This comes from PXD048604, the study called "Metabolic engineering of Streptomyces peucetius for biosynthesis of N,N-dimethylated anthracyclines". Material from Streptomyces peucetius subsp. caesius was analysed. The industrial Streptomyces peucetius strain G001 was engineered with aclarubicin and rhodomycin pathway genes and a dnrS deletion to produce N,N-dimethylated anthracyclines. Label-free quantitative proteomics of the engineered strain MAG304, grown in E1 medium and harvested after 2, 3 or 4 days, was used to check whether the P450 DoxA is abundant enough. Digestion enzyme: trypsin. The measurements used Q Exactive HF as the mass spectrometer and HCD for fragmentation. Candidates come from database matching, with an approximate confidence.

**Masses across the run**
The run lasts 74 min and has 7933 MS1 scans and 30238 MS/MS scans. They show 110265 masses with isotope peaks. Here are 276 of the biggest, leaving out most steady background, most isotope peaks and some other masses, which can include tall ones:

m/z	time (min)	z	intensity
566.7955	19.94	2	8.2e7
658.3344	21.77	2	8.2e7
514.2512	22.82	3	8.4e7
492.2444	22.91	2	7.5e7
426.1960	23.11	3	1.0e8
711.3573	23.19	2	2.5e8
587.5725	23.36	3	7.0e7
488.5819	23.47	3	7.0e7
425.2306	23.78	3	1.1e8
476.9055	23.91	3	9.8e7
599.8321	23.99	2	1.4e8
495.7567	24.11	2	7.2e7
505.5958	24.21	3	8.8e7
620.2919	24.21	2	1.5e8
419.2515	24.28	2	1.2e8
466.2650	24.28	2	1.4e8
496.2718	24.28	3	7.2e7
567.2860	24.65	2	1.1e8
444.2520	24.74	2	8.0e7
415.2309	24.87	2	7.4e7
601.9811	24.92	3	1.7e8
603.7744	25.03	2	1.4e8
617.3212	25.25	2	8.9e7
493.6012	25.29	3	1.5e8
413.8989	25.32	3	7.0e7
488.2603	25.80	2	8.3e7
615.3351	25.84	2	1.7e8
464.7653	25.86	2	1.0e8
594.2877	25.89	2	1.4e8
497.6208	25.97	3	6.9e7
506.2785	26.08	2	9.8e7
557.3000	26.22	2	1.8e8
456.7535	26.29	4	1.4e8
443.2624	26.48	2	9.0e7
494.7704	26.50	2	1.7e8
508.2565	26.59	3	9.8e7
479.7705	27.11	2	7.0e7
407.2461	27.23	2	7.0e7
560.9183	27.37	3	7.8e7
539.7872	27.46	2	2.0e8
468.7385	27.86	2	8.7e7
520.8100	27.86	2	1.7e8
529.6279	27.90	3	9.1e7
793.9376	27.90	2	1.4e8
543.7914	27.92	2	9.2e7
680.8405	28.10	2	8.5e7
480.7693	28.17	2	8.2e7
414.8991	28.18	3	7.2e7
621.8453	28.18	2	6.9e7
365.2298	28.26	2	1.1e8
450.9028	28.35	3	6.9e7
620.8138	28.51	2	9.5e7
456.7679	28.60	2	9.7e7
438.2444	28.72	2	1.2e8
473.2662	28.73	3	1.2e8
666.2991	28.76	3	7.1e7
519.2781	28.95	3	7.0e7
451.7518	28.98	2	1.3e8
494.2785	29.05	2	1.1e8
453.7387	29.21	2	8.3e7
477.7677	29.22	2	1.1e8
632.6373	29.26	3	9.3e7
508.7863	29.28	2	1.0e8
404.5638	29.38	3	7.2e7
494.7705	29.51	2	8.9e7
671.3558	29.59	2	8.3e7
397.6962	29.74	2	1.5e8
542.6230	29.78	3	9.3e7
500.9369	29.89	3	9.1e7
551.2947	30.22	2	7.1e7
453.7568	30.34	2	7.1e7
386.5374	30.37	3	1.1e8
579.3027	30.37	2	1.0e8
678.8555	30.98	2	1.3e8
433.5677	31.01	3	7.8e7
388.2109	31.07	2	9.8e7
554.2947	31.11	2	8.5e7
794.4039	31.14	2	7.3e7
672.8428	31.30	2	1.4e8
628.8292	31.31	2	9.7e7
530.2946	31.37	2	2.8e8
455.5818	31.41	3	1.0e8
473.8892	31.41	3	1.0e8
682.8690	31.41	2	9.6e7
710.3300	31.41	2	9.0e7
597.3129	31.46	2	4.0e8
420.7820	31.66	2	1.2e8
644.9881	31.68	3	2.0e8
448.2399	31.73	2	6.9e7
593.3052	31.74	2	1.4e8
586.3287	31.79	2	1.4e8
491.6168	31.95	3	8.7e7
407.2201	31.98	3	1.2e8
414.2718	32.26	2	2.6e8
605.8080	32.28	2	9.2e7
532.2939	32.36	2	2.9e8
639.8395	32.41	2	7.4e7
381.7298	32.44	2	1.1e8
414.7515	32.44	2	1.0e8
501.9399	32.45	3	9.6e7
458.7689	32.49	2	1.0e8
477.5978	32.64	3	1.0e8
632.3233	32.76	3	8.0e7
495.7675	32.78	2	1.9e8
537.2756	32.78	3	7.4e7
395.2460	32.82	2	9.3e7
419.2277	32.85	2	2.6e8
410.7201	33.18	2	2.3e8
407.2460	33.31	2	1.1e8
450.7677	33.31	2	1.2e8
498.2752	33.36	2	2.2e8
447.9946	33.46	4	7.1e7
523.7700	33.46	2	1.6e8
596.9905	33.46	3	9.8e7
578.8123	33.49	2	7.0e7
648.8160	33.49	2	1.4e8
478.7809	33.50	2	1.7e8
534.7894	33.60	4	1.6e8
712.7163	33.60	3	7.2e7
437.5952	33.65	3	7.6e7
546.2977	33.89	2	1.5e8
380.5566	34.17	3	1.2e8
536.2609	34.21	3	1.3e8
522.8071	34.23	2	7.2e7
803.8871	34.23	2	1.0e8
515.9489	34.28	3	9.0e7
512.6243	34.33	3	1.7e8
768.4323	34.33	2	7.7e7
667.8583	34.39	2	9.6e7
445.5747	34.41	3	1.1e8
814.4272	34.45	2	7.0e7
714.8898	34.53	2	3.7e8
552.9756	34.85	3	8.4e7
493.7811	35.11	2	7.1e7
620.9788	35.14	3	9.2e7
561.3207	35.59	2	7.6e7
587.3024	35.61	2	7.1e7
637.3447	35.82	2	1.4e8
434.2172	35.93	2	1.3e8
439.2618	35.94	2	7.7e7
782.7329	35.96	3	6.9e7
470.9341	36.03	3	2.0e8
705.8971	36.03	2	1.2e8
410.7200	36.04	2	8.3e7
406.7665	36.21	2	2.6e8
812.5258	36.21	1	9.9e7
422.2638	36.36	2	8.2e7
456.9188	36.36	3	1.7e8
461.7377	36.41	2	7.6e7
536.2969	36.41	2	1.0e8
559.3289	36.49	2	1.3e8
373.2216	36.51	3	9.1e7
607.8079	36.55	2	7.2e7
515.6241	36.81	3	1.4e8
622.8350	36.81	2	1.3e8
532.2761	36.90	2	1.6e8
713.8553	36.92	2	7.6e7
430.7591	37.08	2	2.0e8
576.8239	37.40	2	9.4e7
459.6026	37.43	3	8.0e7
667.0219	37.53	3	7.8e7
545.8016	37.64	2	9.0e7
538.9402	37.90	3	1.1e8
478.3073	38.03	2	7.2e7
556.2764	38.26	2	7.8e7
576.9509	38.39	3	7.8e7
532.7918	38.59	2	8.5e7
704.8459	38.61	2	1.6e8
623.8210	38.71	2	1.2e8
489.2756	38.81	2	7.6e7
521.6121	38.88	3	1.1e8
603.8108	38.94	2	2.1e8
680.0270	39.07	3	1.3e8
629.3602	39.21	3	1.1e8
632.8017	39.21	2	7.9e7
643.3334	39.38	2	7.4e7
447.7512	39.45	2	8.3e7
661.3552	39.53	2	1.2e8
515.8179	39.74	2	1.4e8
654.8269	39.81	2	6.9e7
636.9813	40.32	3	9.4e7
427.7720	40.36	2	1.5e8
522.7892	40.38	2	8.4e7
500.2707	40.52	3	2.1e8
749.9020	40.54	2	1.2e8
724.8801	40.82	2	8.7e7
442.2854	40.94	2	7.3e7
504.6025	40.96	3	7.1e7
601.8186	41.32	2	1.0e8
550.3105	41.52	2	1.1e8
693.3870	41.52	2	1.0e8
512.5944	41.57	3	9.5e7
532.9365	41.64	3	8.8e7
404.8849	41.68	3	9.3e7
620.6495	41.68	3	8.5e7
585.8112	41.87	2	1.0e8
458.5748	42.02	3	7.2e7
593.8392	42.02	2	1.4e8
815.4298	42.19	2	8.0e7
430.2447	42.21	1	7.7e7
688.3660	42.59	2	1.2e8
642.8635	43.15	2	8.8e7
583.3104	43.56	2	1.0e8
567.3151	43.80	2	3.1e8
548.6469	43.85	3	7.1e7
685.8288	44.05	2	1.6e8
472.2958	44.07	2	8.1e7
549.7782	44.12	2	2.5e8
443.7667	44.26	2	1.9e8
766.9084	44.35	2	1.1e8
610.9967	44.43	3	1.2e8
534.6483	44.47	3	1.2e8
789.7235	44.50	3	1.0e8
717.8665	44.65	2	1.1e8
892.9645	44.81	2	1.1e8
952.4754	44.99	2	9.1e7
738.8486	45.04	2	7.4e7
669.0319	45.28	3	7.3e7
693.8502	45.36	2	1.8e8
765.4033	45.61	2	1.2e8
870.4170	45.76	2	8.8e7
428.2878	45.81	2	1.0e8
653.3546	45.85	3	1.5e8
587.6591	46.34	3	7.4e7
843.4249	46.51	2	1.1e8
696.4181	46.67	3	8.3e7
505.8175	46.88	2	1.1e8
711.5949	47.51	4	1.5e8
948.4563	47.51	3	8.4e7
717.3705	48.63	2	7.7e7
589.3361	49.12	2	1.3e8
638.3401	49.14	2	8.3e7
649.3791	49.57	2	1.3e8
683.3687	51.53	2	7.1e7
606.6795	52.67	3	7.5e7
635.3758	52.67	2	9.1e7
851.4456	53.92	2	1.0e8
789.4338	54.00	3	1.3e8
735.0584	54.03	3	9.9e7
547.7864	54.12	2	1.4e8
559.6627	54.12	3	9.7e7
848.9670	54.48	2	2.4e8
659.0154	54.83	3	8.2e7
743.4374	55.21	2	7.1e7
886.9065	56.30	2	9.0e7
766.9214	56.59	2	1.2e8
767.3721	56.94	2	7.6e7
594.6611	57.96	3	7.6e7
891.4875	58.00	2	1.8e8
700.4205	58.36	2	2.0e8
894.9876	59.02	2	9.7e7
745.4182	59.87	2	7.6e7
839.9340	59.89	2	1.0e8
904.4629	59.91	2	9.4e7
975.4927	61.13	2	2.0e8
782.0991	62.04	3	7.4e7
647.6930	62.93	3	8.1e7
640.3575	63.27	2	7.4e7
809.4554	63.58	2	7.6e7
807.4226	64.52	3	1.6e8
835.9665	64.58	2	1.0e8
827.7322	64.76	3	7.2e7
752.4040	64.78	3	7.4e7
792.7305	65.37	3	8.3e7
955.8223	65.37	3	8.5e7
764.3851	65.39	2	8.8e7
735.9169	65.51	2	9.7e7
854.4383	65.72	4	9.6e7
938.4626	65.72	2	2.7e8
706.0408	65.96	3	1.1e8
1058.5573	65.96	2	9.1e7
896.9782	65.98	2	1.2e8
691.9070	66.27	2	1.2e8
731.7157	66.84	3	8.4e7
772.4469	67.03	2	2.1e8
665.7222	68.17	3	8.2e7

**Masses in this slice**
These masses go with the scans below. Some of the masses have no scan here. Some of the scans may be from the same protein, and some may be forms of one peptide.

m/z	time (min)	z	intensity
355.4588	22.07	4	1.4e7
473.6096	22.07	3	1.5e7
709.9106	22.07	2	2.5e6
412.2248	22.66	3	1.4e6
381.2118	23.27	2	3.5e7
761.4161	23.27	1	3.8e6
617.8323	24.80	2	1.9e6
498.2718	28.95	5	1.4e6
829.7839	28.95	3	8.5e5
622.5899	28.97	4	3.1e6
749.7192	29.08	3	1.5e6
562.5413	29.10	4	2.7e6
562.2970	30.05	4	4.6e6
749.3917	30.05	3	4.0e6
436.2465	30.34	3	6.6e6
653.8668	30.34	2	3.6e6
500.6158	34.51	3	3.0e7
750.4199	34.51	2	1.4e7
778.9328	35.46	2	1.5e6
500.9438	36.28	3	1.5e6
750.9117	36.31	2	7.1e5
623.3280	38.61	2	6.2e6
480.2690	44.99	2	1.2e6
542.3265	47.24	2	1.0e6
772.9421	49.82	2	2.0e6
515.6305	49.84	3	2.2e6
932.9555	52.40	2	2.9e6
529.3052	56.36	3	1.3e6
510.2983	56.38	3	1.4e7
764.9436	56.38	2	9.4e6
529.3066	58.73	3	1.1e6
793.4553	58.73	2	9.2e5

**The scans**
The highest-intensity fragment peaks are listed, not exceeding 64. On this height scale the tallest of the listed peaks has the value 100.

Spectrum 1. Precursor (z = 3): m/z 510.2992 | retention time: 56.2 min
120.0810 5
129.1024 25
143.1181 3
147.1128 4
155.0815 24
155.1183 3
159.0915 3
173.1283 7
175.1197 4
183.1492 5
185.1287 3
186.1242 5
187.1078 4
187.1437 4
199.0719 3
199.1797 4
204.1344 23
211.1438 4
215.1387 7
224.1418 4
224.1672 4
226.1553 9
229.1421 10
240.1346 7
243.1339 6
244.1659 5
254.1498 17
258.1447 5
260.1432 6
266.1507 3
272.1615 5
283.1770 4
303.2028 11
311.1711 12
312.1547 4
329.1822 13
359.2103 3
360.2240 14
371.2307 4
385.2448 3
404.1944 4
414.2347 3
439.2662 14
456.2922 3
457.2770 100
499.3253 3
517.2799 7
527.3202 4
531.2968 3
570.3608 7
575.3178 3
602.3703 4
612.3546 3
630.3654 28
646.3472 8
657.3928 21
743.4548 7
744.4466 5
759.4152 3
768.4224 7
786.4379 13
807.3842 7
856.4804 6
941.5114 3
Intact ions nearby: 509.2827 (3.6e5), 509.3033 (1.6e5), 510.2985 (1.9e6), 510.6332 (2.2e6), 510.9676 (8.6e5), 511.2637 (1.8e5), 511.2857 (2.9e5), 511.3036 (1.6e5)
Fragment assignments: {"457.2770": "y5", "630.3654": "b6", "129.1024": "y1-18", "155.0815": "int. PG", "204.1344": "y2", "657.3928": "y7", "254.1498": "int. PGV", "360.2240": "y4", "786.4379": "y8", "311.1711": "int. PGVG", "303.2028": "y3", "229.1421": "y5(2+)", "768.4224": "y8-18", "743.4548": "b7", "570.3608": "y6", "517.2799": "b5", "240.1346": "int. VSA-18", "215.1387": "int. LE-28", "260.1432": "b2", "243.1339": "int. LE", "272.1615": "int. SAL", "186.1242": "y2-18", "183.1492": "int. LP-28", "258.1447": "int. VSA", "147.1128": "y1", "602.3703": "a6", "371.2307": "int. VSAL", "211.1438": "int. LP", "187.1078": "y2-17", "941.5114": "b9-18", "359.2103": "b3", "185.1287": "int. AL", "385.2448": "int. SALL", "612.3546": "b6-18"}
Rank 1: MKVSALLESLPGVGK 99%

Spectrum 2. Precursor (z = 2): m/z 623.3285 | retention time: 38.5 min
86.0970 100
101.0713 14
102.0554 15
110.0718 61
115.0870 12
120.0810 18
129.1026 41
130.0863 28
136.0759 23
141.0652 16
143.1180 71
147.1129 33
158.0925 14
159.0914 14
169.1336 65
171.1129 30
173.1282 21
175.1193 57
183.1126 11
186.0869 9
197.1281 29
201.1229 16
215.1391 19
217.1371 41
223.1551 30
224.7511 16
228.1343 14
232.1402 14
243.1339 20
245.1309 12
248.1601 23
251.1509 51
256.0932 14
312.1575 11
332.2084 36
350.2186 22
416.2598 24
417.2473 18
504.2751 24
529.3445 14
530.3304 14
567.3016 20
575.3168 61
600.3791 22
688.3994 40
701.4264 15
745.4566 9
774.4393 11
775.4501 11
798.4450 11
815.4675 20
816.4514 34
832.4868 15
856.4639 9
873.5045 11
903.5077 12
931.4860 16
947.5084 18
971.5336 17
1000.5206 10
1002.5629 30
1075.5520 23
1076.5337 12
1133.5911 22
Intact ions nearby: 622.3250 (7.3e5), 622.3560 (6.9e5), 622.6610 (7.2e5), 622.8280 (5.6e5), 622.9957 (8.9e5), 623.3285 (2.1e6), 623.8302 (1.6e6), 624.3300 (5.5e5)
Fragment assignments: {"86.0970": "immonium L/I", "143.1180": "a2", "575.3168": "y5", "175.1193": "y1", "688.3994": "y6", "816.4514": "y7", "171.1129": "b2", "504.2751": "y4", "417.2473": "y3", "931.4860": "y8", "102.0554": "immonium E", "158.0925": "y1-17", "228.1343": "b3", "101.0713": "immonium Q", "798.4450": "y7-18"}
Rank 1: GLGSN[Deamidated]QIASLER 99%

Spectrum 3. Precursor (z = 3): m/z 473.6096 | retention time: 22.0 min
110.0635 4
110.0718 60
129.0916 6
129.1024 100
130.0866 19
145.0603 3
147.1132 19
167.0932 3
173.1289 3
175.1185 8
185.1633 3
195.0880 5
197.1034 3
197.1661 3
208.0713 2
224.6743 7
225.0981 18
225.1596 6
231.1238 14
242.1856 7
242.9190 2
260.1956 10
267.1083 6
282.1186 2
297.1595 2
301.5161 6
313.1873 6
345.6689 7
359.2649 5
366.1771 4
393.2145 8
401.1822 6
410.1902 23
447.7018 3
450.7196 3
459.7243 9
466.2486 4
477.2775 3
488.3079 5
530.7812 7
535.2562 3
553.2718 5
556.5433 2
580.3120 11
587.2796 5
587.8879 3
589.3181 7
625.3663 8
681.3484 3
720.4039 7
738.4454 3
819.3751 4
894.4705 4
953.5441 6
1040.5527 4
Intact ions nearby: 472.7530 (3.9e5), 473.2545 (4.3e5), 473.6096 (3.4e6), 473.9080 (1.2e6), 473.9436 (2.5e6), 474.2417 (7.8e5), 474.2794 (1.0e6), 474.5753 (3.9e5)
Fragment assignments: {"129.1024": "y1-18", "110.0718": "immonium H", "130.0866": "y1-17", "147.1132": "y1", "580.3120": "b11(2+)", "260.1956": "y2", "393.2145": "y11(3+)", "625.3663": "y5", "530.7812": "b10(2+)", "242.1856": "b2", "589.3181": "y11(2+)", "313.1873": "y5(2+)", "953.5441": "y9", "225.1596": "b2-17", "488.3079": "y4", "359.2649": "y3", "366.1771": "int. HEV", "1040.5527": "y10", "477.2775": "y9(2+)", "738.4454": "y6", "282.1186": "int. HSG"}
Rank 1: LKHSGASLHEVIK 99%

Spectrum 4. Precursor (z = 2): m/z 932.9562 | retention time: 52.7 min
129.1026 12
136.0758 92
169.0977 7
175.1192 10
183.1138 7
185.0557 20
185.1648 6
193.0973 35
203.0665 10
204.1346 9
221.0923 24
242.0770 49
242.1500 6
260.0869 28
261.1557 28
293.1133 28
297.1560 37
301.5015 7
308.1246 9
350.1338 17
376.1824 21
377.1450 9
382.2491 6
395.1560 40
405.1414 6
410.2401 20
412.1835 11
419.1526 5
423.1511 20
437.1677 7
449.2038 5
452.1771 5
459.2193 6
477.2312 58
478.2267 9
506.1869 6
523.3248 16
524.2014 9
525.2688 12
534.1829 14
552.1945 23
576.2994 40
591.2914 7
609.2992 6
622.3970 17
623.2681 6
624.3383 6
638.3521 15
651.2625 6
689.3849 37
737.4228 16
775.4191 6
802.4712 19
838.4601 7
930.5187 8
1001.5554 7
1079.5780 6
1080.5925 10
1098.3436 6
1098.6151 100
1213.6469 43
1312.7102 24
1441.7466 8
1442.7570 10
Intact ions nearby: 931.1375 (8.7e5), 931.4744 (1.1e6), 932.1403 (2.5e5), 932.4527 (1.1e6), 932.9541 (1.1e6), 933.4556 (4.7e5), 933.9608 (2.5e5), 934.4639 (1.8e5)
Fragment assignments: no assignments
Rank 1: no confident match

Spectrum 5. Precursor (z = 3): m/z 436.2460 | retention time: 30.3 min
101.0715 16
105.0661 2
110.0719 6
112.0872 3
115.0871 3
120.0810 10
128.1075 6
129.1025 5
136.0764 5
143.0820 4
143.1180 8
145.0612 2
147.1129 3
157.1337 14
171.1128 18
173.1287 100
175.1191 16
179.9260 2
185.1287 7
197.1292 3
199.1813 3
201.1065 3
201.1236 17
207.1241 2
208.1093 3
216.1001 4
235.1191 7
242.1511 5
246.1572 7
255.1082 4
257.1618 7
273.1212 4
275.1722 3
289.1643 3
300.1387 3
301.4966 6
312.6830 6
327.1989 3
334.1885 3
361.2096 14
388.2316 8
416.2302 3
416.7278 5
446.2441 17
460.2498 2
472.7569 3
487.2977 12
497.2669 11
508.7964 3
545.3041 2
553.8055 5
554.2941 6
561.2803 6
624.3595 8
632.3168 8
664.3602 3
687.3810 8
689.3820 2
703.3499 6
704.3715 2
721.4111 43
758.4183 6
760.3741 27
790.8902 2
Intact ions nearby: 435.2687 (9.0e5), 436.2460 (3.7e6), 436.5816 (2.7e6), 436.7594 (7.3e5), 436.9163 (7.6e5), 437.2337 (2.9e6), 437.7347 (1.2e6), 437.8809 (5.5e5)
Fragment assignments: {"173.1287": "a2", "721.4111": "y6", "201.1236": "b2", "101.0715": "immonium Q", "175.1191": "y1", "361.2096": "y6(2+)", "487.2977": "y4", "497.2669": "y9(2+)", "388.2316": "y3", "624.3595": "y5", "235.1191": "int. PH", "312.6830": "y5(2+)", "110.0719": "immonium H", "553.8055": "y10(2+)", "416.7278": "y7-17(2+)", "255.1082": "int. GSQ-18", "216.1001": "int. SQ", "273.1212": "int. GSQ", "289.1643": "y2", "112.0872": "immonium R-17", "334.1885": "int. PHV", "207.1241": "int. PH-28", "145.0612": "int. GS", "460.2498": "b9(2+)"}
Rank 1: SLLGSQPHVVNR 99%
Likely co-fragmented peptide: IGAAWEAR, charge 2, m/z 437.23; its peaks: b2 171.1128, b3 242.1511, y2 246.1572, y4 561.2803, y5 632.3168, y6 703.3499, y7 760.3741

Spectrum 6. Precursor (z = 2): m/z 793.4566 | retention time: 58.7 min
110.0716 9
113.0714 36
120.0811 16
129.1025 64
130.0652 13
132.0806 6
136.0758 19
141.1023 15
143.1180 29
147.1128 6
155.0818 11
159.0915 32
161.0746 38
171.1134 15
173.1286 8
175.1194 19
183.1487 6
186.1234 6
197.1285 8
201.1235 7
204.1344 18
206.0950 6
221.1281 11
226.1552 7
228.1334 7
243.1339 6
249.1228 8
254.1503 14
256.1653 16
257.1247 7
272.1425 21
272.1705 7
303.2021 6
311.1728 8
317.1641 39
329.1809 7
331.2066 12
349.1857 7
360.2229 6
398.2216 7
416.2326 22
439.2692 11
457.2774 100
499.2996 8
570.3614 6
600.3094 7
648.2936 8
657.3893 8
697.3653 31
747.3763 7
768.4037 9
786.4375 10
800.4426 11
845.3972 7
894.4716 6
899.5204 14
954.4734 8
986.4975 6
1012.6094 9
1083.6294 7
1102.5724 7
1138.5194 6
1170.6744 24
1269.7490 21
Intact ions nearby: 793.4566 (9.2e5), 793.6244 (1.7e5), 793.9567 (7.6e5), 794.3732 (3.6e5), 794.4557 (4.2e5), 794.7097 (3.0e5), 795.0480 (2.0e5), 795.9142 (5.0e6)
Fragment assignments: {"457.2774": "y5", "129.1025": "y1-18", "317.1641": "b2", "161.0746": "a1", "1170.6744": "y12", "416.2326": "b3", "1269.7490": "y13", "204.1344": "y2", "899.5204": "y9", "254.1503": "int. PGV", "786.4375": "y8", "1012.6094": "y10", "657.3893": "y7", "311.1728": "int. PGVG", "398.2216": "b3-18", "570.3614": "y6", "303.2021": "y3", "186.1234": "y2-18", "147.1128": "y1", "360.2229": "y4"}
Rank 1: [Carbamidomethyl]-MKVSALLESLPGVGK 50%; or MK[Carbamidomethyl]VSALLESLPGVGK 15%; or M[Carbamidomethyl]KVSALLESLPGVGK 10%

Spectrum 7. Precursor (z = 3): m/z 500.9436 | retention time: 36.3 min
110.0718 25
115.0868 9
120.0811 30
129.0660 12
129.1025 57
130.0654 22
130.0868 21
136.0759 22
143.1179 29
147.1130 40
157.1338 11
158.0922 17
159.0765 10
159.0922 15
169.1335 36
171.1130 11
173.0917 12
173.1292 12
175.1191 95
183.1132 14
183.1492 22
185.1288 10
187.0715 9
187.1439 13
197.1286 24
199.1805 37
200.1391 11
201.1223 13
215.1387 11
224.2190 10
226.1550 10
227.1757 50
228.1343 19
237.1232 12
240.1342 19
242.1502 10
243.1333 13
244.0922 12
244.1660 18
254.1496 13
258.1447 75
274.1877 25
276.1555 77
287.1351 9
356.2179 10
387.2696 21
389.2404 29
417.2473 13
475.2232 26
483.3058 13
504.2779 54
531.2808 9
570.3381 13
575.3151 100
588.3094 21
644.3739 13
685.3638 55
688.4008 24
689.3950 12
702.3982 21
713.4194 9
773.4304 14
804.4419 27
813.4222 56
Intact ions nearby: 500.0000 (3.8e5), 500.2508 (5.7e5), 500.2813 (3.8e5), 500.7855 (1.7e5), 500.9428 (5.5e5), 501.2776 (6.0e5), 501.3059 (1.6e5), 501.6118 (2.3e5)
Against scan 2, the neutral mass is about 255.17 Da heavier. The peaks in common include that scan's y1, y3, y4, y5 and y6. Moved by the same mass: scan 2's b3 to 483.3058 (b5 here).
Fragment assignments: {"575.3151": "y5", "175.1191": "y1", "258.1447": "int. LGS", "813.4222": "b8", "685.3638": "b7", "504.2779": "y4", "120.0811": "b2-17(2+)", "688.4008": "y6", "240.1342": "int. LGS-18", "228.1343": "int. GLG", "158.0922": "y1-17", "483.3058": "b5", "570.3381": "b6", "417.2473": "y3", "287.1351": "y2-17"}
Rank 1: VRGLGSN[Deamidated]QIASLER 99%

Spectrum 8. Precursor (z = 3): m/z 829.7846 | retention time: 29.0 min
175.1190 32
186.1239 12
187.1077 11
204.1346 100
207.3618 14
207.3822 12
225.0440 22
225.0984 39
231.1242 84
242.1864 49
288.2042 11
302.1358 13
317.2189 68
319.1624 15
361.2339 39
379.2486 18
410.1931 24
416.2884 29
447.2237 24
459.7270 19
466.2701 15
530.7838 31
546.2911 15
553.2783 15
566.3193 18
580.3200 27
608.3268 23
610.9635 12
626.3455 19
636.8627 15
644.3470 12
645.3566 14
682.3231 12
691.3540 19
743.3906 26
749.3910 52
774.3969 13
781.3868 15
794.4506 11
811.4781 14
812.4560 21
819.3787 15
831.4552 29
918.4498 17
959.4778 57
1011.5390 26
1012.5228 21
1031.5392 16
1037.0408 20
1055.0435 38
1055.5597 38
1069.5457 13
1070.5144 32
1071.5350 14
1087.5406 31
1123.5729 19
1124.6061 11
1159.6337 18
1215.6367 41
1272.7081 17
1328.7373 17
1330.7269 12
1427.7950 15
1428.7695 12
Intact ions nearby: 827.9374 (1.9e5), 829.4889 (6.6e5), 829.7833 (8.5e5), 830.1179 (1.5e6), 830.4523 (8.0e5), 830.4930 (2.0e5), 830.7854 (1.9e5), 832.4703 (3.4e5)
Against scan 3, this peptide measures about 1068.52 Da heavier. Recurring here: that scan's b2, b10(2+) and b11(2+). Moved by the same mass, divided by the ion's charge: scan 3's y1 to 1215.6367 (y11 here), y2 to 1328.7373 (y12 here), y3 to 1427.7950 (y13 here), y9(2+) to 1011.5390 (y19(2+) here), y11(2+) to 1123.5729 (y21(2+) here).
Fragment assignments: {"204.1346": "y2", "317.2189": "y3", "959.4778": "y9", "749.3910": "y21(3+)", "242.1864": "b2", "1215.6367": "y11", "361.2339": "b3-18", "225.0984": "int. HS", "1055.0435": "y20(2+)", "1070.5144": "y10-17", "1087.5406": "y10", "530.7838": "b10(2+)", "416.2884": "y4", "580.3200": "b11(2+)", "1011.5390": "y19(2+)", "608.3268": "y11(2+)", "1123.5729": "y21(2+)", "1159.6337": "b11", "379.2486": "b3", "1272.7081": "b12", "1328.7373": "y12", "636.8627": "b12(2+)", "466.2701": "b4", "1427.7950": "y13", "645.3566": "y6", "774.3969": "y7", "1069.5457": "y10-18", "186.1239": "y2-18", "794.4506": "b8", "187.1077": "y2-17"}
Rank 1: LKHSGASLHEVIKQGQENDVIGK 99%

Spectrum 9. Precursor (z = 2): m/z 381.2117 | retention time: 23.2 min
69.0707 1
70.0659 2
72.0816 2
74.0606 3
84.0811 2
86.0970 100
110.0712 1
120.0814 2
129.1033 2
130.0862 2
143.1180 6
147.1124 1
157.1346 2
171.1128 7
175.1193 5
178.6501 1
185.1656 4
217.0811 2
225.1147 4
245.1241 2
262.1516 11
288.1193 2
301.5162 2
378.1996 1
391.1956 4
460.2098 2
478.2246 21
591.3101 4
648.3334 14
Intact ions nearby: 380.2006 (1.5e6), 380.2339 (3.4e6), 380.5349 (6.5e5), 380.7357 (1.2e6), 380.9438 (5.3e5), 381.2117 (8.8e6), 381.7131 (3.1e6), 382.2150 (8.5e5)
Fragment assignments: {"86.0970": "immonium L/I", "478.2246": "y4", "648.3334": "y6", "262.1516": "y2", "171.1128": "b2", "143.1180": "a2", "175.1193": "y1", "591.3101": "y5", "391.1956": "y3", "245.1241": "y2-17", "217.0811": "int. SE"}
Rank 1: LGISESR 99%

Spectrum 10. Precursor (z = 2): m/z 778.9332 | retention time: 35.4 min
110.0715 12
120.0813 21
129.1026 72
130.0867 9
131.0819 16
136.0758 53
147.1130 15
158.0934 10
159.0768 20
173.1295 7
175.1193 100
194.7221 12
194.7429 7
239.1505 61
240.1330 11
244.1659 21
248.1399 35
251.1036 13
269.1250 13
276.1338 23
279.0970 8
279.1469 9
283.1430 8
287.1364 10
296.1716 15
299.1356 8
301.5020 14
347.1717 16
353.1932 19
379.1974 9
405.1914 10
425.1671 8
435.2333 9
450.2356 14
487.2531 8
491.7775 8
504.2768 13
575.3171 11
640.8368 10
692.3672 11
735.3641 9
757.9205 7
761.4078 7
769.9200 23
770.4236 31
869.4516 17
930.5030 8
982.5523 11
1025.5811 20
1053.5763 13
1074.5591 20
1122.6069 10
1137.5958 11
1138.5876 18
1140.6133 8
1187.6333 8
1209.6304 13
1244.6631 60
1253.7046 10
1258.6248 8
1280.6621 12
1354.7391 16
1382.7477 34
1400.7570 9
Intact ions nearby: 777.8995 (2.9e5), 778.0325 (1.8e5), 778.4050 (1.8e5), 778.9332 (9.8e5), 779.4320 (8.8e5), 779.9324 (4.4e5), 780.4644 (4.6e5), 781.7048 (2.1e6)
Against scan 7, this peptide measures about 56.04 Da heavier. Recurring here: scan 7's y1, y4 and y5. Moved by the same mass: scan 7's b8 to 869.4516.
Fragment assignments: {"175.1193": "y1", "129.1026": "a1", "1244.6631": "y12", "1382.7477": "b13", "770.4236": "prec-17(2+)", "769.9200": "prec-18(2+)", "1074.5591": "y10", "1025.5811": "a10", "159.0768": "int. AS", "353.1932": "b3-17", "869.4516": "b8", "131.0819": "int. AS-28", "1354.7391": "a13", "296.1716": "b2-17", "504.2768": "y4", "1053.5763": "b10", "575.3171": "y5", "982.5523": "b9", "692.3672": "y13-17(2+)", "287.1364": "y2-17", "1253.7046": "b12", "158.0934": "y1-17", "1122.6069": "b11-18", "435.2333": "b8(2+)", "1400.7570": "y13", "930.5030": "y8", "1140.6133": "b11", "487.2531": "y4-17", "1187.6333": "y11", "491.7775": "b9(2+)"}
Rank 1: [Carbamidomethyl]-VRGLGSNQIASLER 65%

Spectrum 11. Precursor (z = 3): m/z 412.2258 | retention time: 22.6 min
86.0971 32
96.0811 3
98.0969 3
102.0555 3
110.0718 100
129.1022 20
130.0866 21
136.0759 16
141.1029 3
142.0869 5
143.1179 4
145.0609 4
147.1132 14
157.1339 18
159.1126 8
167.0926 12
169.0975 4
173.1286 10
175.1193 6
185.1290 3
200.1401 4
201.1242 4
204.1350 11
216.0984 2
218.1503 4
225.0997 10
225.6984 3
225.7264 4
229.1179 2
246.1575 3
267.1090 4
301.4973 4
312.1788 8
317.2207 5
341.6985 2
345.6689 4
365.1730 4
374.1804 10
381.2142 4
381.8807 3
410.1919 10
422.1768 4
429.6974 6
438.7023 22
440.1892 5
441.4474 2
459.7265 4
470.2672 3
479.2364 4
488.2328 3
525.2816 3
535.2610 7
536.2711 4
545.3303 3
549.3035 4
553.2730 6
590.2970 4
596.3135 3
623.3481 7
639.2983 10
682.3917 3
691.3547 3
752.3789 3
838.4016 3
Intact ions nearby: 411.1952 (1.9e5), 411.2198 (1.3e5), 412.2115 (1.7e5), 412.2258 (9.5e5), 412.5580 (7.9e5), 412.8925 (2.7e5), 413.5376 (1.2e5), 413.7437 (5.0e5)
Fragment assignments: no assignments
Rank 1: unknown

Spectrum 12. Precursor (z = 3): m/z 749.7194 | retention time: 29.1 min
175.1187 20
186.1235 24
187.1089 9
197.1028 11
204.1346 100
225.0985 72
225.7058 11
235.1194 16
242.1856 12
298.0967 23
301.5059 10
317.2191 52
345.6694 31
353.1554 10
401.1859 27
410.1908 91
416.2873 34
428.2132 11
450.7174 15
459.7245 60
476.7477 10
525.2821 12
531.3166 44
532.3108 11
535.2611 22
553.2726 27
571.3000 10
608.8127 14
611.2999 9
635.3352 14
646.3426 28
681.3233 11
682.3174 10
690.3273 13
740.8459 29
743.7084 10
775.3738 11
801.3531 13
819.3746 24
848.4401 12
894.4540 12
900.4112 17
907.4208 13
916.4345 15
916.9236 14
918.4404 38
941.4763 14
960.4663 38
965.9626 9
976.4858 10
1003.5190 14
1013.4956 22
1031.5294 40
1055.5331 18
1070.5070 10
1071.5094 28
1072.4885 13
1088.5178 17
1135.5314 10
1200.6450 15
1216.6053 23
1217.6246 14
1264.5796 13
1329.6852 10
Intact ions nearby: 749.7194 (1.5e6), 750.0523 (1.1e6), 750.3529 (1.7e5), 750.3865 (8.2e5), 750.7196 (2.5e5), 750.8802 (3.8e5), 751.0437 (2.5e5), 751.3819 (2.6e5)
Compared with scan 8, the neutral mass is about 240.20 Da lighter. The peaks in common include scan 8's y2, y3 and y4. Shifted by that mass: scan 8's y12 to 1088.5178 (y10 here).
Fragment assignments: {"204.1346": "y2", "410.1908": "b8(2+)", "225.0985": "b2", "459.7245": "b9(2+)", "317.2191": "y3", "531.3166": "y5", "1031.5294": "b10", "960.4663": "y9", "918.4404": "b9", "416.2873": "y4", "345.6694": "b7(2+)", "1071.5094": "y10-17", "646.3426": "y6", "401.1859": "b8-18(2+)", "553.2726": "b6", "819.3746": "b8", "186.1235": "y2-18", "1216.6053": "y11", "535.2611": "b6-18", "1013.4956": "b19-18(2+)", "1055.5331": "y20(2+)", "1088.5178": "y10", "450.7174": "b9-18(2+)", "916.4345": "b17(2+)", "608.8127": "y11(2+)", "1003.5190": "y19-17(2+)", "635.3352": "b12-18(2+)", "801.3531": "b8-18", "907.4208": "b17-18(2+)", "690.3273": "b7", "242.1856": "int. IK", "197.1028": "a2", "775.3738": "y7", "743.7084": "prec-18(3+)", "1329.6852": "y12", "571.3000": "b11-18(2+)", "353.1554": "b4", "1070.5070": "y10-18", "965.9626": "b18(2+)", "187.1089": "y2-17"}
Rank 1: HSGASLHEVIKQGQEN[Deamidated]DVIGK 99%

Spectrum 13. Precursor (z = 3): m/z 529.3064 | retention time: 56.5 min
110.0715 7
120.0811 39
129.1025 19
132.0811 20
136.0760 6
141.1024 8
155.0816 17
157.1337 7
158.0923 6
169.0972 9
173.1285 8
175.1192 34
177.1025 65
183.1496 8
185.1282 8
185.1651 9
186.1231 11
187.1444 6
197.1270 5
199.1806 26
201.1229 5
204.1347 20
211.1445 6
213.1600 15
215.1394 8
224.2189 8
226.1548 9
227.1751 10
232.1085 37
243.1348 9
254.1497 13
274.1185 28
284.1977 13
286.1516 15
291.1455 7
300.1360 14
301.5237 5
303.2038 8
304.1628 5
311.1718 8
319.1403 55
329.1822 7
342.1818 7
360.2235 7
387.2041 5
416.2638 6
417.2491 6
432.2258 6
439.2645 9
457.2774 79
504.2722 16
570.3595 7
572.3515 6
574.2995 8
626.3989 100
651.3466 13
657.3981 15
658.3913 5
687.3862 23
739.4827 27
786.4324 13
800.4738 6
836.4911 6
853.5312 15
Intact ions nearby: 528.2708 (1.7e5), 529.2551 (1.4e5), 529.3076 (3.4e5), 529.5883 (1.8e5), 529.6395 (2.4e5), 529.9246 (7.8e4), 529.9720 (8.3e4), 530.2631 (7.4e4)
Fragment assignments: {"457.2774": "y5", "687.3862": "b6", "204.1347": "y2", "129.1025": "y1-18", "657.3981": "y7", "300.1360": "b2-17", "254.1497": "int. PGV", "786.4324": "y8", "186.1231": "y2-18", "243.1348": "b4-18(2+)", "311.1718": "int. PGVG", "574.2995": "b5", "303.2038": "y3", "570.3595": "y6", "360.2235": "y4", "800.4738": "b7"}
Rank 1: MK[Carbamidomethyl]VSALLESLPGVGK 45%; or [Carbamidomethyl]-MKVSALLESLPGVGK 20%

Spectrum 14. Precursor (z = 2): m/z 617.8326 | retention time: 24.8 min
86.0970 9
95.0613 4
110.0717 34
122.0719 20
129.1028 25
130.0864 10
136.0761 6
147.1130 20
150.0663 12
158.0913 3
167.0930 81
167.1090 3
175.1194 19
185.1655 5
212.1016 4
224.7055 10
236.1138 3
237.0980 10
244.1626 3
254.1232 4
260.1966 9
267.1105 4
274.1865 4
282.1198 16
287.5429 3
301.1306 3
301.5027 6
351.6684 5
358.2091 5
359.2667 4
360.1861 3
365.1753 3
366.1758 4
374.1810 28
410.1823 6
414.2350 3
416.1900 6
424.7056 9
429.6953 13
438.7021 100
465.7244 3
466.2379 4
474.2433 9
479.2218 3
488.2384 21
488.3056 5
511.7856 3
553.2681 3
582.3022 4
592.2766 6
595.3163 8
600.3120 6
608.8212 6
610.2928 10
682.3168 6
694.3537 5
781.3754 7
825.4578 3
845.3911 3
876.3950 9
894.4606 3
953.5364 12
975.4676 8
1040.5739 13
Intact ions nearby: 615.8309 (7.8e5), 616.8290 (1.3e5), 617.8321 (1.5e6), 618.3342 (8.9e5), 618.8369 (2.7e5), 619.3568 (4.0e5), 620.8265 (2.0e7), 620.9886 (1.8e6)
Fragment assignments: {"438.7021": "b8(2+)", "167.0930": "a1", "110.0717": "immonium H", "374.1810": "b7(2+)", "129.1028": "y1-18", "488.2384": "b9(2+)", "147.1130": "y1", "282.1198": "b2", "1040.5739": "y10", "429.6953": "b8-18(2+)", "953.5364": "y9", "610.2928": "b6", "130.0864": "y1-17", "86.0970": "immonium L/I", "260.1966": "y2", "876.3950": "b8", "975.4676": "b9", "592.2766": "b6-18", "608.8212": "prec-18(2+)", "410.1823": "b4", "488.3056": "y4", "254.1232": "a2", "582.3022": "a6", "366.1758": "int. HEV", "267.1105": "int. HE", "359.2667": "y3", "511.7856": "y10-18(2+)", "365.1753": "b7-18(2+)"}
Rank 1: [Carbamidomethyl]-HSGASLHEVIK 45%; or H[Carbamidomethyl]SGASLHEVIK 45%

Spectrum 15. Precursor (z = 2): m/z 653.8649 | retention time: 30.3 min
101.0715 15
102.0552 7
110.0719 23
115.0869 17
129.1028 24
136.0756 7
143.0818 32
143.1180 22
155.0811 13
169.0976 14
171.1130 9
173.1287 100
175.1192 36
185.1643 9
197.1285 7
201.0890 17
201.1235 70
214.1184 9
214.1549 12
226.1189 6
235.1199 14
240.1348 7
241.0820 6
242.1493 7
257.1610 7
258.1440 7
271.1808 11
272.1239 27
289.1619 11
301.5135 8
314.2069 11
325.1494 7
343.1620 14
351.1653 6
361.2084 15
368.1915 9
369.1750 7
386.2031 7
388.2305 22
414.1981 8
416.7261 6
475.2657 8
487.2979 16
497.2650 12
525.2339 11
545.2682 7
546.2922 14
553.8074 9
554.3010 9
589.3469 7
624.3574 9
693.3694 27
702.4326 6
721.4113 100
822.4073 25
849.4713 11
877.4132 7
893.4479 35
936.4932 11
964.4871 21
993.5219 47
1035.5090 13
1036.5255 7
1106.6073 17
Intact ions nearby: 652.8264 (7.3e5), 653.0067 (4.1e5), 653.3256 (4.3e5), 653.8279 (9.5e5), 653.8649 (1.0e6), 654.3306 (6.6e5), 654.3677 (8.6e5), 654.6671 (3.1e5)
The same neutral mass as scan 5, in a different charge state and at about the same time. Recurring here: scan 5's y2, y3, y4, y5, y6, y6(2+), y9(2+) and y10(2+).
Fragment assignments: {"721.4113": "y6", "173.1287": "a2", "201.1235": "b2", "993.5219": "y9", "175.1192": "y1", "110.0719": "immonium H", "388.2305": "y3", "143.1180": "int. LG-28", "1106.6073": "y10", "487.2979": "y4", "101.0715": "immonium Q", "361.2084": "y6(2+)", "235.1199": "int. PH", "497.2650": "y9(2+)", "936.4932": "y8", "849.4713": "y7", "314.2069": "b3", "289.1619": "y2", "624.3574": "y5", "214.1184": "int. VN", "171.1130": "int. LG", "553.8074": "y10(2+)", "386.2031": "int. LGSQ", "258.1440": "int. LGS", "240.1348": "int. LGS-18", "226.1189": "int. QP", "416.7261": "y7-17(2+)"}
Rank 1: SLLGSQPHVVNR 99%

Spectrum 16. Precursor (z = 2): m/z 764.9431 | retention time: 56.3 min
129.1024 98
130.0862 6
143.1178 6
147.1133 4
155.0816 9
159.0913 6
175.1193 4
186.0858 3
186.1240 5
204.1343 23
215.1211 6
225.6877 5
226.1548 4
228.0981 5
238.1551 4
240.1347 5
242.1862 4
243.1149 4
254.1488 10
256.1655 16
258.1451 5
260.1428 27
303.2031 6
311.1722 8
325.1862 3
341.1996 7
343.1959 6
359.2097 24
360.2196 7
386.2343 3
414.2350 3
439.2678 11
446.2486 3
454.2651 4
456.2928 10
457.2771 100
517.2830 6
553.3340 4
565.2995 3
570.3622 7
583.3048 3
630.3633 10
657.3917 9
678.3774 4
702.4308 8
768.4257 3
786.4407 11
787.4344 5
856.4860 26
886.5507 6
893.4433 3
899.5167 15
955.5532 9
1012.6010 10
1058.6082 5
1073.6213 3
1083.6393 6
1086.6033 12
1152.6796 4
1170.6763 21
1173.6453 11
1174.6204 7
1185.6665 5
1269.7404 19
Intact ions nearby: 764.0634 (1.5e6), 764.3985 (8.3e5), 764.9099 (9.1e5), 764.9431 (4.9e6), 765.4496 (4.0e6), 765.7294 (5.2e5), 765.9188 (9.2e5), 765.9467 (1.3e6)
Same neutral mass as scan 1, at another charge and at about the same time. The peaks in common include scan 1's y1, y2, y3, y4, y5, y6, y7 and y8.
Fragment assignments: {"457.2771": "y5", "129.1024": "y1-18", "260.1428": "b2", "359.2097": "b3", "204.1343": "y2", "1170.6763": "y12", "1269.7404": "y13", "899.5167": "y9", "786.4407": "y8", "630.3633": "b6", "254.1488": "int. PGV", "1012.6010": "y10", "155.0816": "int. PG", "657.3917": "y7", "311.1722": "int. PGVG", "341.1996": "b3-18", "360.2196": "y4", "570.3622": "y6", "343.1959": "y4-17", "303.2031": "y3", "1083.6393": "y11", "130.0862": "y1-17", "517.2830": "b5", "240.1347": "int. VSA-18", "186.1240": "y2-18", "258.1451": "int. VSA", "243.1149": "b2-17", "147.1133": "y1", "553.3340": "y6-17", "1152.6796": "y12-18", "446.2486": "b4", "768.4257": "y8-18"}
Rank 1: MKVSALLESLPGVGK 99%

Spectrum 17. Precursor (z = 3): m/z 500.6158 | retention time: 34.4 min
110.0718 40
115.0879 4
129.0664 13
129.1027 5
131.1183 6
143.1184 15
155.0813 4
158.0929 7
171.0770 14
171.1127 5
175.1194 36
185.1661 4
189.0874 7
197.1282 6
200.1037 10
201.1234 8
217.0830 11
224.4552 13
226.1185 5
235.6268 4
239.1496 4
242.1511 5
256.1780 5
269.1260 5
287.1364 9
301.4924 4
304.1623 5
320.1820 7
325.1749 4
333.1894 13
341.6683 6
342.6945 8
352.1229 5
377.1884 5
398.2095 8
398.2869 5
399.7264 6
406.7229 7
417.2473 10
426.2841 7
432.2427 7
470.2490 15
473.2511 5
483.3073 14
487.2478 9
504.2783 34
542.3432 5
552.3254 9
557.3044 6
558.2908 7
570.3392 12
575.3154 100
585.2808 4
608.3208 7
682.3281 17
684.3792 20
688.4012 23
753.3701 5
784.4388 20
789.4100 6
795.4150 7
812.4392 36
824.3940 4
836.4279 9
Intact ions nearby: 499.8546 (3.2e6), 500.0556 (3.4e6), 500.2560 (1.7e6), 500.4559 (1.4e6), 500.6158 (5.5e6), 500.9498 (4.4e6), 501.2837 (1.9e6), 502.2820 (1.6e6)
Relative to scan 7, this peptide measures about 0.98 Da lighter. Recurring here: scan 7's b5, b6, y1, y3, y4, y5 and y6. Shifted by that mass: that scan's b7 to 684.3792, b8 to 812.4392.
Fragment assignments: {"575.3154": "y5", "812.4392": "b8", "175.1194": "y1", "504.2783": "y4", "688.4012": "y6", "684.3792": "b7", "784.4388": "a8", "143.1184": "int. GL-28", "483.3073": "b5", "570.3392": "b6", "417.2473": "y3", "287.1364": "y2-17", "487.2478": "y4-17", "552.3254": "b6-18", "201.1234": "int. SL", "342.6945": "b7(2+)", "398.2095": "b8-17(2+)", "426.2841": "b4", "795.4150": "b8-17", "158.0929": "y1-17", "406.7229": "b8(2+)", "558.2908": "y5-17", "557.3044": "y5-18", "399.7264": "y7-18(2+)", "256.1780": "b2", "242.1511": "int. QI", "171.1127": "int. GL", "542.3432": "a6", "398.2869": "a4", "304.1623": "y2", "239.1496": "b2-17"}
Rank 1: VRGLGSNQIASLER 99%

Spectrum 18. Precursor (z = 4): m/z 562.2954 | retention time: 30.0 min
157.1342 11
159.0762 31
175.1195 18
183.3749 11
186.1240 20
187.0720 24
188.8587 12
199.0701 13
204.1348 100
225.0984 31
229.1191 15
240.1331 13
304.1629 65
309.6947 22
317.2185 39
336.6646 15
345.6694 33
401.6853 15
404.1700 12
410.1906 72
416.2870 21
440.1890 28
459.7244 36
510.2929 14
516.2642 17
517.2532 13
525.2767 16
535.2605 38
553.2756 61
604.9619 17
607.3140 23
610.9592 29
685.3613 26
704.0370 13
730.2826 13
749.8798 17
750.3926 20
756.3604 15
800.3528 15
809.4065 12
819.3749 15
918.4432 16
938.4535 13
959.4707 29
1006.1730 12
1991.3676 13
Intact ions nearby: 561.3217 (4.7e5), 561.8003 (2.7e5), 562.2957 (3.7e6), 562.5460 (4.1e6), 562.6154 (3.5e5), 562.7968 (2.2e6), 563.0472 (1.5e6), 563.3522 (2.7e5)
Compared with scan 12, the neutral mass is about 0.98 Da lighter. Shared peaks include that scan's b7(2+), b8, b8(2+), b9, b9(2+), y2, y3 and y4. Moved by the same mass: scan 12's y9 to 959.4707.
Fragment assignments: {"204.1348": "y2", "410.1906": "b8(2+)", "553.2756": "b6", "317.2185": "y3", "535.2605": "b6-18", "459.7244": "b9(2+)", "345.6694": "b7(2+)", "225.0984": "b2", "159.0762": "int. AS", "610.9592": "b17(3+)", "959.4707": "y9", "440.1890": "b5", "416.2870": "y4", "186.1240": "y2-18", "516.2642": "b10(2+)", "525.2767": "a6", "918.4432": "b9", "819.3749": "b8", "336.6646": "b7-18(2+)", "229.1191": "int. EV"}
Rank 1: HSGASLHEVIKQGQENDVIGK 99%

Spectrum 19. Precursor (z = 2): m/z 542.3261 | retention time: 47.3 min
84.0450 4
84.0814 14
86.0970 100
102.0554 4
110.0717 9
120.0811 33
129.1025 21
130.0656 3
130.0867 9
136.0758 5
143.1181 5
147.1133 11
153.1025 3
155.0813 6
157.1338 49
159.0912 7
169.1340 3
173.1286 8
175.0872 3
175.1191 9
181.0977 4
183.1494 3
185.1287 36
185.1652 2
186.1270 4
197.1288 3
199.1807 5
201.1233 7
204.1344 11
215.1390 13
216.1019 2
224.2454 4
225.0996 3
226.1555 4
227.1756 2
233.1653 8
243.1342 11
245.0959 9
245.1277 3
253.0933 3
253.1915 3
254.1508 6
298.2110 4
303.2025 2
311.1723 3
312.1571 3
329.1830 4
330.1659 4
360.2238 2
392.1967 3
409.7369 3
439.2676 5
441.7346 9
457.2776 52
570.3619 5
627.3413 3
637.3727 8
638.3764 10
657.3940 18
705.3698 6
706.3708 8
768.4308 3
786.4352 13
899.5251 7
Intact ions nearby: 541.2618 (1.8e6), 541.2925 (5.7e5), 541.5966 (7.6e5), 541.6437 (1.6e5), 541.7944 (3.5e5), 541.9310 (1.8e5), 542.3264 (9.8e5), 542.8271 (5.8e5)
Against scan 16, the neutral mass is about 445.23 Da lighter. Recurring here: scan 16's y2, y3, y4, y5, y6, y7, y8 and y9. Moved by the same mass: scan 16's b6 to 185.1287 (b2 here).
Fragment assignments: {"86.0970": "immonium L/I", "457.2776": "y5", "157.1338": "a2", "185.1287": "b2", "129.1025": "y1-18", "657.3940": "y7", "84.0814": "immonium K-17", "786.4352": "y8", "215.1390": "int. LE-28", "147.1133": "y1", "204.1344": "y2", "243.1342": "int. LE", "130.0867": "y1-17", "173.1286": "int. SL-28", "899.5251": "y9", "201.1233": "int. SL", "155.0813": "int. PG", "254.1508": "int. PGV", "570.3619": "y6", "199.1807": "int. LL-28", "298.2110": "b3", "102.0554": "immonium E", "84.0450": "immonium E-18", "330.1659": "int. LES", "768.4308": "y8-18", "311.1723": "int. PGVG", "312.1571": "int. LES-18", "360.2238": "y4", "227.1756": "int. LL", "303.2025": "y3"}
Rank 1: ALLESLPGVGK 99%

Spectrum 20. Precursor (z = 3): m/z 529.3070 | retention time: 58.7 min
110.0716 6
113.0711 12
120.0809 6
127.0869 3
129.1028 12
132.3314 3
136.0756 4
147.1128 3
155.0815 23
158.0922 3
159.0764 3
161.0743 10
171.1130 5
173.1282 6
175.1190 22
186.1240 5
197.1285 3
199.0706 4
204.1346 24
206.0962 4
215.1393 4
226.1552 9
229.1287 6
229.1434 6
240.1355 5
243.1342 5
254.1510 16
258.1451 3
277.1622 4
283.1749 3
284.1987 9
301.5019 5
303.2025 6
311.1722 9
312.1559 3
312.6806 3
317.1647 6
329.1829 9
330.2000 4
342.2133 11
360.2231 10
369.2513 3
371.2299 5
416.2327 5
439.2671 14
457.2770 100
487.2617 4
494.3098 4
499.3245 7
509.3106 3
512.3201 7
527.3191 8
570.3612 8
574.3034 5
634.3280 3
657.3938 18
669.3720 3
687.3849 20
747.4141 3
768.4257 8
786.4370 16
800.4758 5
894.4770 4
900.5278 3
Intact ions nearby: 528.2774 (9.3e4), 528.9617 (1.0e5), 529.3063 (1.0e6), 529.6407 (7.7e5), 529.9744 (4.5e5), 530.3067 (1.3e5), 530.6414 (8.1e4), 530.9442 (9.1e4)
Fragment assignments: {"457.2770": "y5", "204.1346": "y2", "155.0815": "int. PG", "687.3849": "b6", "657.3938": "y7", "786.4370": "y8", "254.1510": "int. PGV", "129.1028": "y1-18", "342.2133": "y4-18", "360.2231": "y4", "161.0743": "a1", "311.1722": "int. PGVG", "570.3612": "y6", "768.4257": "y8-18", "229.1434": "y5(2+)", "317.1647": "b2", "303.2025": "y3", "371.2299": "int. VSAL", "574.3034": "b5", "186.1240": "y2-18", "416.2327": "b3", "243.1342": "b4-18(2+)", "240.1355": "int. VSA-18", "800.4758": "b7", "669.3720": "b6-18", "127.0869": "int. PG-28", "147.1128": "y1", "258.1451": "int. VSA", "159.0764": "int. SA"}
Rank 1: [Carbamidomethyl]-MKVSALLESLPGVGK 45%; or MK[Carbamidomethyl]VSALLESLPGVGK 20%

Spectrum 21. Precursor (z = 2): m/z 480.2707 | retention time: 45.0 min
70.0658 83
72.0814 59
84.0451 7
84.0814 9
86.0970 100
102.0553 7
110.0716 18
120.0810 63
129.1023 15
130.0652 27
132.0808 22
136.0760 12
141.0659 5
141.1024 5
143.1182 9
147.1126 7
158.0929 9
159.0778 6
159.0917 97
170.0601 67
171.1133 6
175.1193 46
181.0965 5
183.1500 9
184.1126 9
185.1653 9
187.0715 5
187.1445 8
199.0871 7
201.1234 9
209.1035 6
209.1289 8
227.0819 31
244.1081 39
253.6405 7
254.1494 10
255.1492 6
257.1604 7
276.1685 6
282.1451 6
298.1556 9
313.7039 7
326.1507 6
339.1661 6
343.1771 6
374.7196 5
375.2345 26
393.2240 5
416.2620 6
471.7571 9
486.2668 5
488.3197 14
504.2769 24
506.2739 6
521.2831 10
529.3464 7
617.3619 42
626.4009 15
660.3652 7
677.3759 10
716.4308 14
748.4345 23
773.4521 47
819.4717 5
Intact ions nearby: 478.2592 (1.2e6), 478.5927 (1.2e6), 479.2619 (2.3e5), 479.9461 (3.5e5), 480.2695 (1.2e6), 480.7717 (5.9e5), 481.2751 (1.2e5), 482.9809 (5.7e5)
Fragment assignments: {"86.0970": "immonium L/I", "159.0917": "immonium W", "72.0814": "immonium V", "773.4521": "y7", "175.1193": "y1", "617.3619": "y5", "244.1081": "b2", "375.2345": "y3", "504.2769": "y4", "716.4308": "y6", "471.7571": "prec-17(2+)", "158.0929": "y1-17", "201.1234": "int. TV", "102.0553": "immonium E", "257.1604": "y2-17", "84.0451": "immonium E-18", "343.1771": "b3", "486.2668": "y4-18"}
Rank 1: WGVLETVR 99%

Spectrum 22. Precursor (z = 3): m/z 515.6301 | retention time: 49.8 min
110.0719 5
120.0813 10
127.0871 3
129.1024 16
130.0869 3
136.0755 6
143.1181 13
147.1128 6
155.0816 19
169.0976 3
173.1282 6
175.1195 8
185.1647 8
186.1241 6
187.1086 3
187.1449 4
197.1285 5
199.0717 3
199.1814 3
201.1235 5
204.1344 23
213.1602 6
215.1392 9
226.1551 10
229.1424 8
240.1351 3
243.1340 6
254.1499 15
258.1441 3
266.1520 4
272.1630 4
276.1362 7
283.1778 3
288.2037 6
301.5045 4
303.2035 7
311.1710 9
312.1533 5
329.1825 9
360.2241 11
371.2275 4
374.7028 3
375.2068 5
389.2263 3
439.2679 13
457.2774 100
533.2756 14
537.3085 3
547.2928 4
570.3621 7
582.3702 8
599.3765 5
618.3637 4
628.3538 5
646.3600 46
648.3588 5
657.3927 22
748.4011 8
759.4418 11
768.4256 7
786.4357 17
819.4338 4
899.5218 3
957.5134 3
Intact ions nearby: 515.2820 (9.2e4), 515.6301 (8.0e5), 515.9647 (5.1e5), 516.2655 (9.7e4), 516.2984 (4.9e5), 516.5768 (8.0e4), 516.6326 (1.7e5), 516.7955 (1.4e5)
Compared with scan 1, the neutral mass is about 15.99 Da heavier. The peaks in common include that scan's y2, y3, y4, y5, y5(2+), y6, y7 and y8. Shifted by that mass: that scan's b2 to 276.1362, b3 to 375.2068, b5 to 533.2756, b6 to 646.3600, b7 to 759.4418.
Fragment assignments: {"457.2774": "y5", "646.3600": "b6", "204.1344": "y2", "657.3927": "y7", "155.0816": "int. PG", "786.4357": "y8", "129.1024": "y1-18", "254.1499": "int. PGV", "533.2756": "b5", "759.4418": "b7", "360.2241": "y4", "215.1392": "int. LE-28", "311.1710": "int. PGVG", "229.1424": "y5(2+)", "276.1362": "b2", "570.3621": "y6", "768.4256": "y8-18", "303.2035": "y3", "186.1241": "y2-18", "243.1340": "int. LE", "173.1282": "int. SL-28", "147.1128": "y1", "375.2068": "b3", "628.3538": "b6-18", "201.1235": "int. SL", "618.3637": "a6", "371.2275": "int. VSAL", "272.1630": "int. SAL", "899.5218": "y9", "130.0869": "y1-17", "187.1086": "y2-17", "258.1441": "int. VSA", "240.1351": "int. VSA-18", "957.5134": "b9-18", "127.0871": "int. PG-28"}
Rank 1: M[Oxidation]KVSALLESLPGVGK 99%

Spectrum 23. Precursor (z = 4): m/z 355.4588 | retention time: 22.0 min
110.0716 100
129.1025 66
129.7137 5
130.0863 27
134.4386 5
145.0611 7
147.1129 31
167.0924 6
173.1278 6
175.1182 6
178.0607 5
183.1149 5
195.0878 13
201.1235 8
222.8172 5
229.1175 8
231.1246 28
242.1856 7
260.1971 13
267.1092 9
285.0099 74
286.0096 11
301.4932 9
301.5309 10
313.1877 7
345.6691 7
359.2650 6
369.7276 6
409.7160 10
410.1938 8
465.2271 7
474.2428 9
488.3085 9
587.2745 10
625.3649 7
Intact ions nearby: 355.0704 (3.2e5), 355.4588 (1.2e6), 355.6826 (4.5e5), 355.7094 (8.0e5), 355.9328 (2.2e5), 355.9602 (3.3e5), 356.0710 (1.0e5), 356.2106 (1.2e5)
The same neutral mass as scan 3, in a different charge state and at about the same time. Recurring here: scan 3's b2, y1, y2, y3, y4, y5 and y5(2+).
Fragment assignments: {"110.0716": "immonium H", "129.1025": "y1-18", "147.1129": "y1", "130.0863": "y1-17", "260.1971": "y2", "488.3085": "y4", "313.1877": "y5(2+)", "242.1856": "b2", "625.3649": "y5", "369.7276": "y6(2+)", "359.2650": "y3"}
Rank 1: LKHSGASLHEVIK 99%

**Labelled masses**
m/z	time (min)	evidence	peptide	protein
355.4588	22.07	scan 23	LKHSGASLHEVIK	Integration host factor (A0ABY6I266)
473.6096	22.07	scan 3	LKHSGASLHEVIK	Integration host factor (A0ABY6I266)
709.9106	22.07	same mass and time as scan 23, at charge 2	LKHSGASLHEVIK	Integration host factor (A0ABY6I266)
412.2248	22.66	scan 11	unlabelled	-
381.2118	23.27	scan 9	LGISESR	Integration host factor (A0ABY6I266)
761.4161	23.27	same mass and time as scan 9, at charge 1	LGISESR	Integration host factor (A0ABY6I266)
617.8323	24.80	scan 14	[Carbamidomethyl]-HSGASLHEVIK (site uncertain)	Integration host factor (A0ABY6I266)
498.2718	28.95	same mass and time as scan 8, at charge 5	LKHSGASLHEVIKQGQENDVIGK	Integration host factor (A0ABY6I266)
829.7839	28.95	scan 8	LKHSGASLHEVIKQGQENDVIGK	Integration host factor (A0ABY6I266)
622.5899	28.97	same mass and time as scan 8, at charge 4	LKHSGASLHEVIKQGQENDVIGK	Integration host factor (A0ABY6I266)
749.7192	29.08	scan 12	HSGASLHEVIKQGQEN[Deamidated]DVIGK	Integration host factor (A0ABY6I266)
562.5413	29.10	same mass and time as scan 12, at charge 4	HSGASLHEVIKQGQEN[Deamidated]DVIGK	Integration host factor (A0ABY6I266)
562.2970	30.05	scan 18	HSGASLHEVIKQGQENDVIGK	Integration host factor (A0ABY6I266)
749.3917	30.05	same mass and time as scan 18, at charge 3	HSGASLHEVIKQGQENDVIGK	Integration host factor (A0ABY6I266)
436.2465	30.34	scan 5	SLLGSQPHVVNR	-
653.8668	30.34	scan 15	SLLGSQPHVVNR	-
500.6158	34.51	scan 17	VRGLGSNQIASLER	Integration host factor (A0ABY6I266)
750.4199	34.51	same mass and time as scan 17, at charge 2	VRGLGSNQIASLER	Integration host factor (A0ABY6I266)
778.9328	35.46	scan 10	[Carbamidomethyl]-VRGLGSNQIASLER (uncertain)	Integration host factor (A0ABY6I266), if the peptide is right
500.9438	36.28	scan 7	VRGLGSN[Deamidated]QIASLER	Integration host factor (A0ABY6I266)
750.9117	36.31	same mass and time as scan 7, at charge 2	VRGLGSN[Deamidated]QIASLER	Integration host factor (A0ABY6I266)
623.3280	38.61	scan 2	GLGSN[Deamidated]QIASLER	Integration host factor (A0ABY6I266)
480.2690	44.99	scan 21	WGVLETVR	-
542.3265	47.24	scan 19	ALLESLPGVGK	Integration host factor (A0ABY6I266)
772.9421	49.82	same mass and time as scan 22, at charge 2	M[Oxidation]KVSALLESLPGVGK	Integration host factor (A0ABY6I266)
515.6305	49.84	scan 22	M[Oxidation]KVSALLESLPGVGK	Integration host factor (A0ABY6I266)
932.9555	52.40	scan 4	unlabelled	-
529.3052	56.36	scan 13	MK[Carbamidomethyl]VSALLESLPGVGK (only a guess)	Integration host factor (A0ABY6I266), if the peptide is right
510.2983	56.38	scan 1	MKVSALLESLPGVGK	Integration host factor (A0ABY6I266)
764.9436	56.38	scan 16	MKVSALLESLPGVGK	Integration host factor (A0ABY6I266)
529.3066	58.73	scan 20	[Carbamidomethyl]-MKVSALLESLPGVGK (only a guess)	Integration host factor (A0ABY6I266), if the peptide is right
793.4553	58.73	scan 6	[Carbamidomethyl]-MKVSALLESLPGVGK (only a guess)	Integration host factor (A0ABY6I266), if the peptide is right

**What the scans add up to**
- Scans 1, 2, 3, 7, 8, 9, 12, 14, 16, 17, 18, 19, 22 and 23: 9 peptides of Integration host factor (OGH68_06040, A0ABY6I266). These scans cover residues 32-69, 79-85 and 87-100 of its 107 residues. Scans 6, 10, 13 and 20 may belong here too.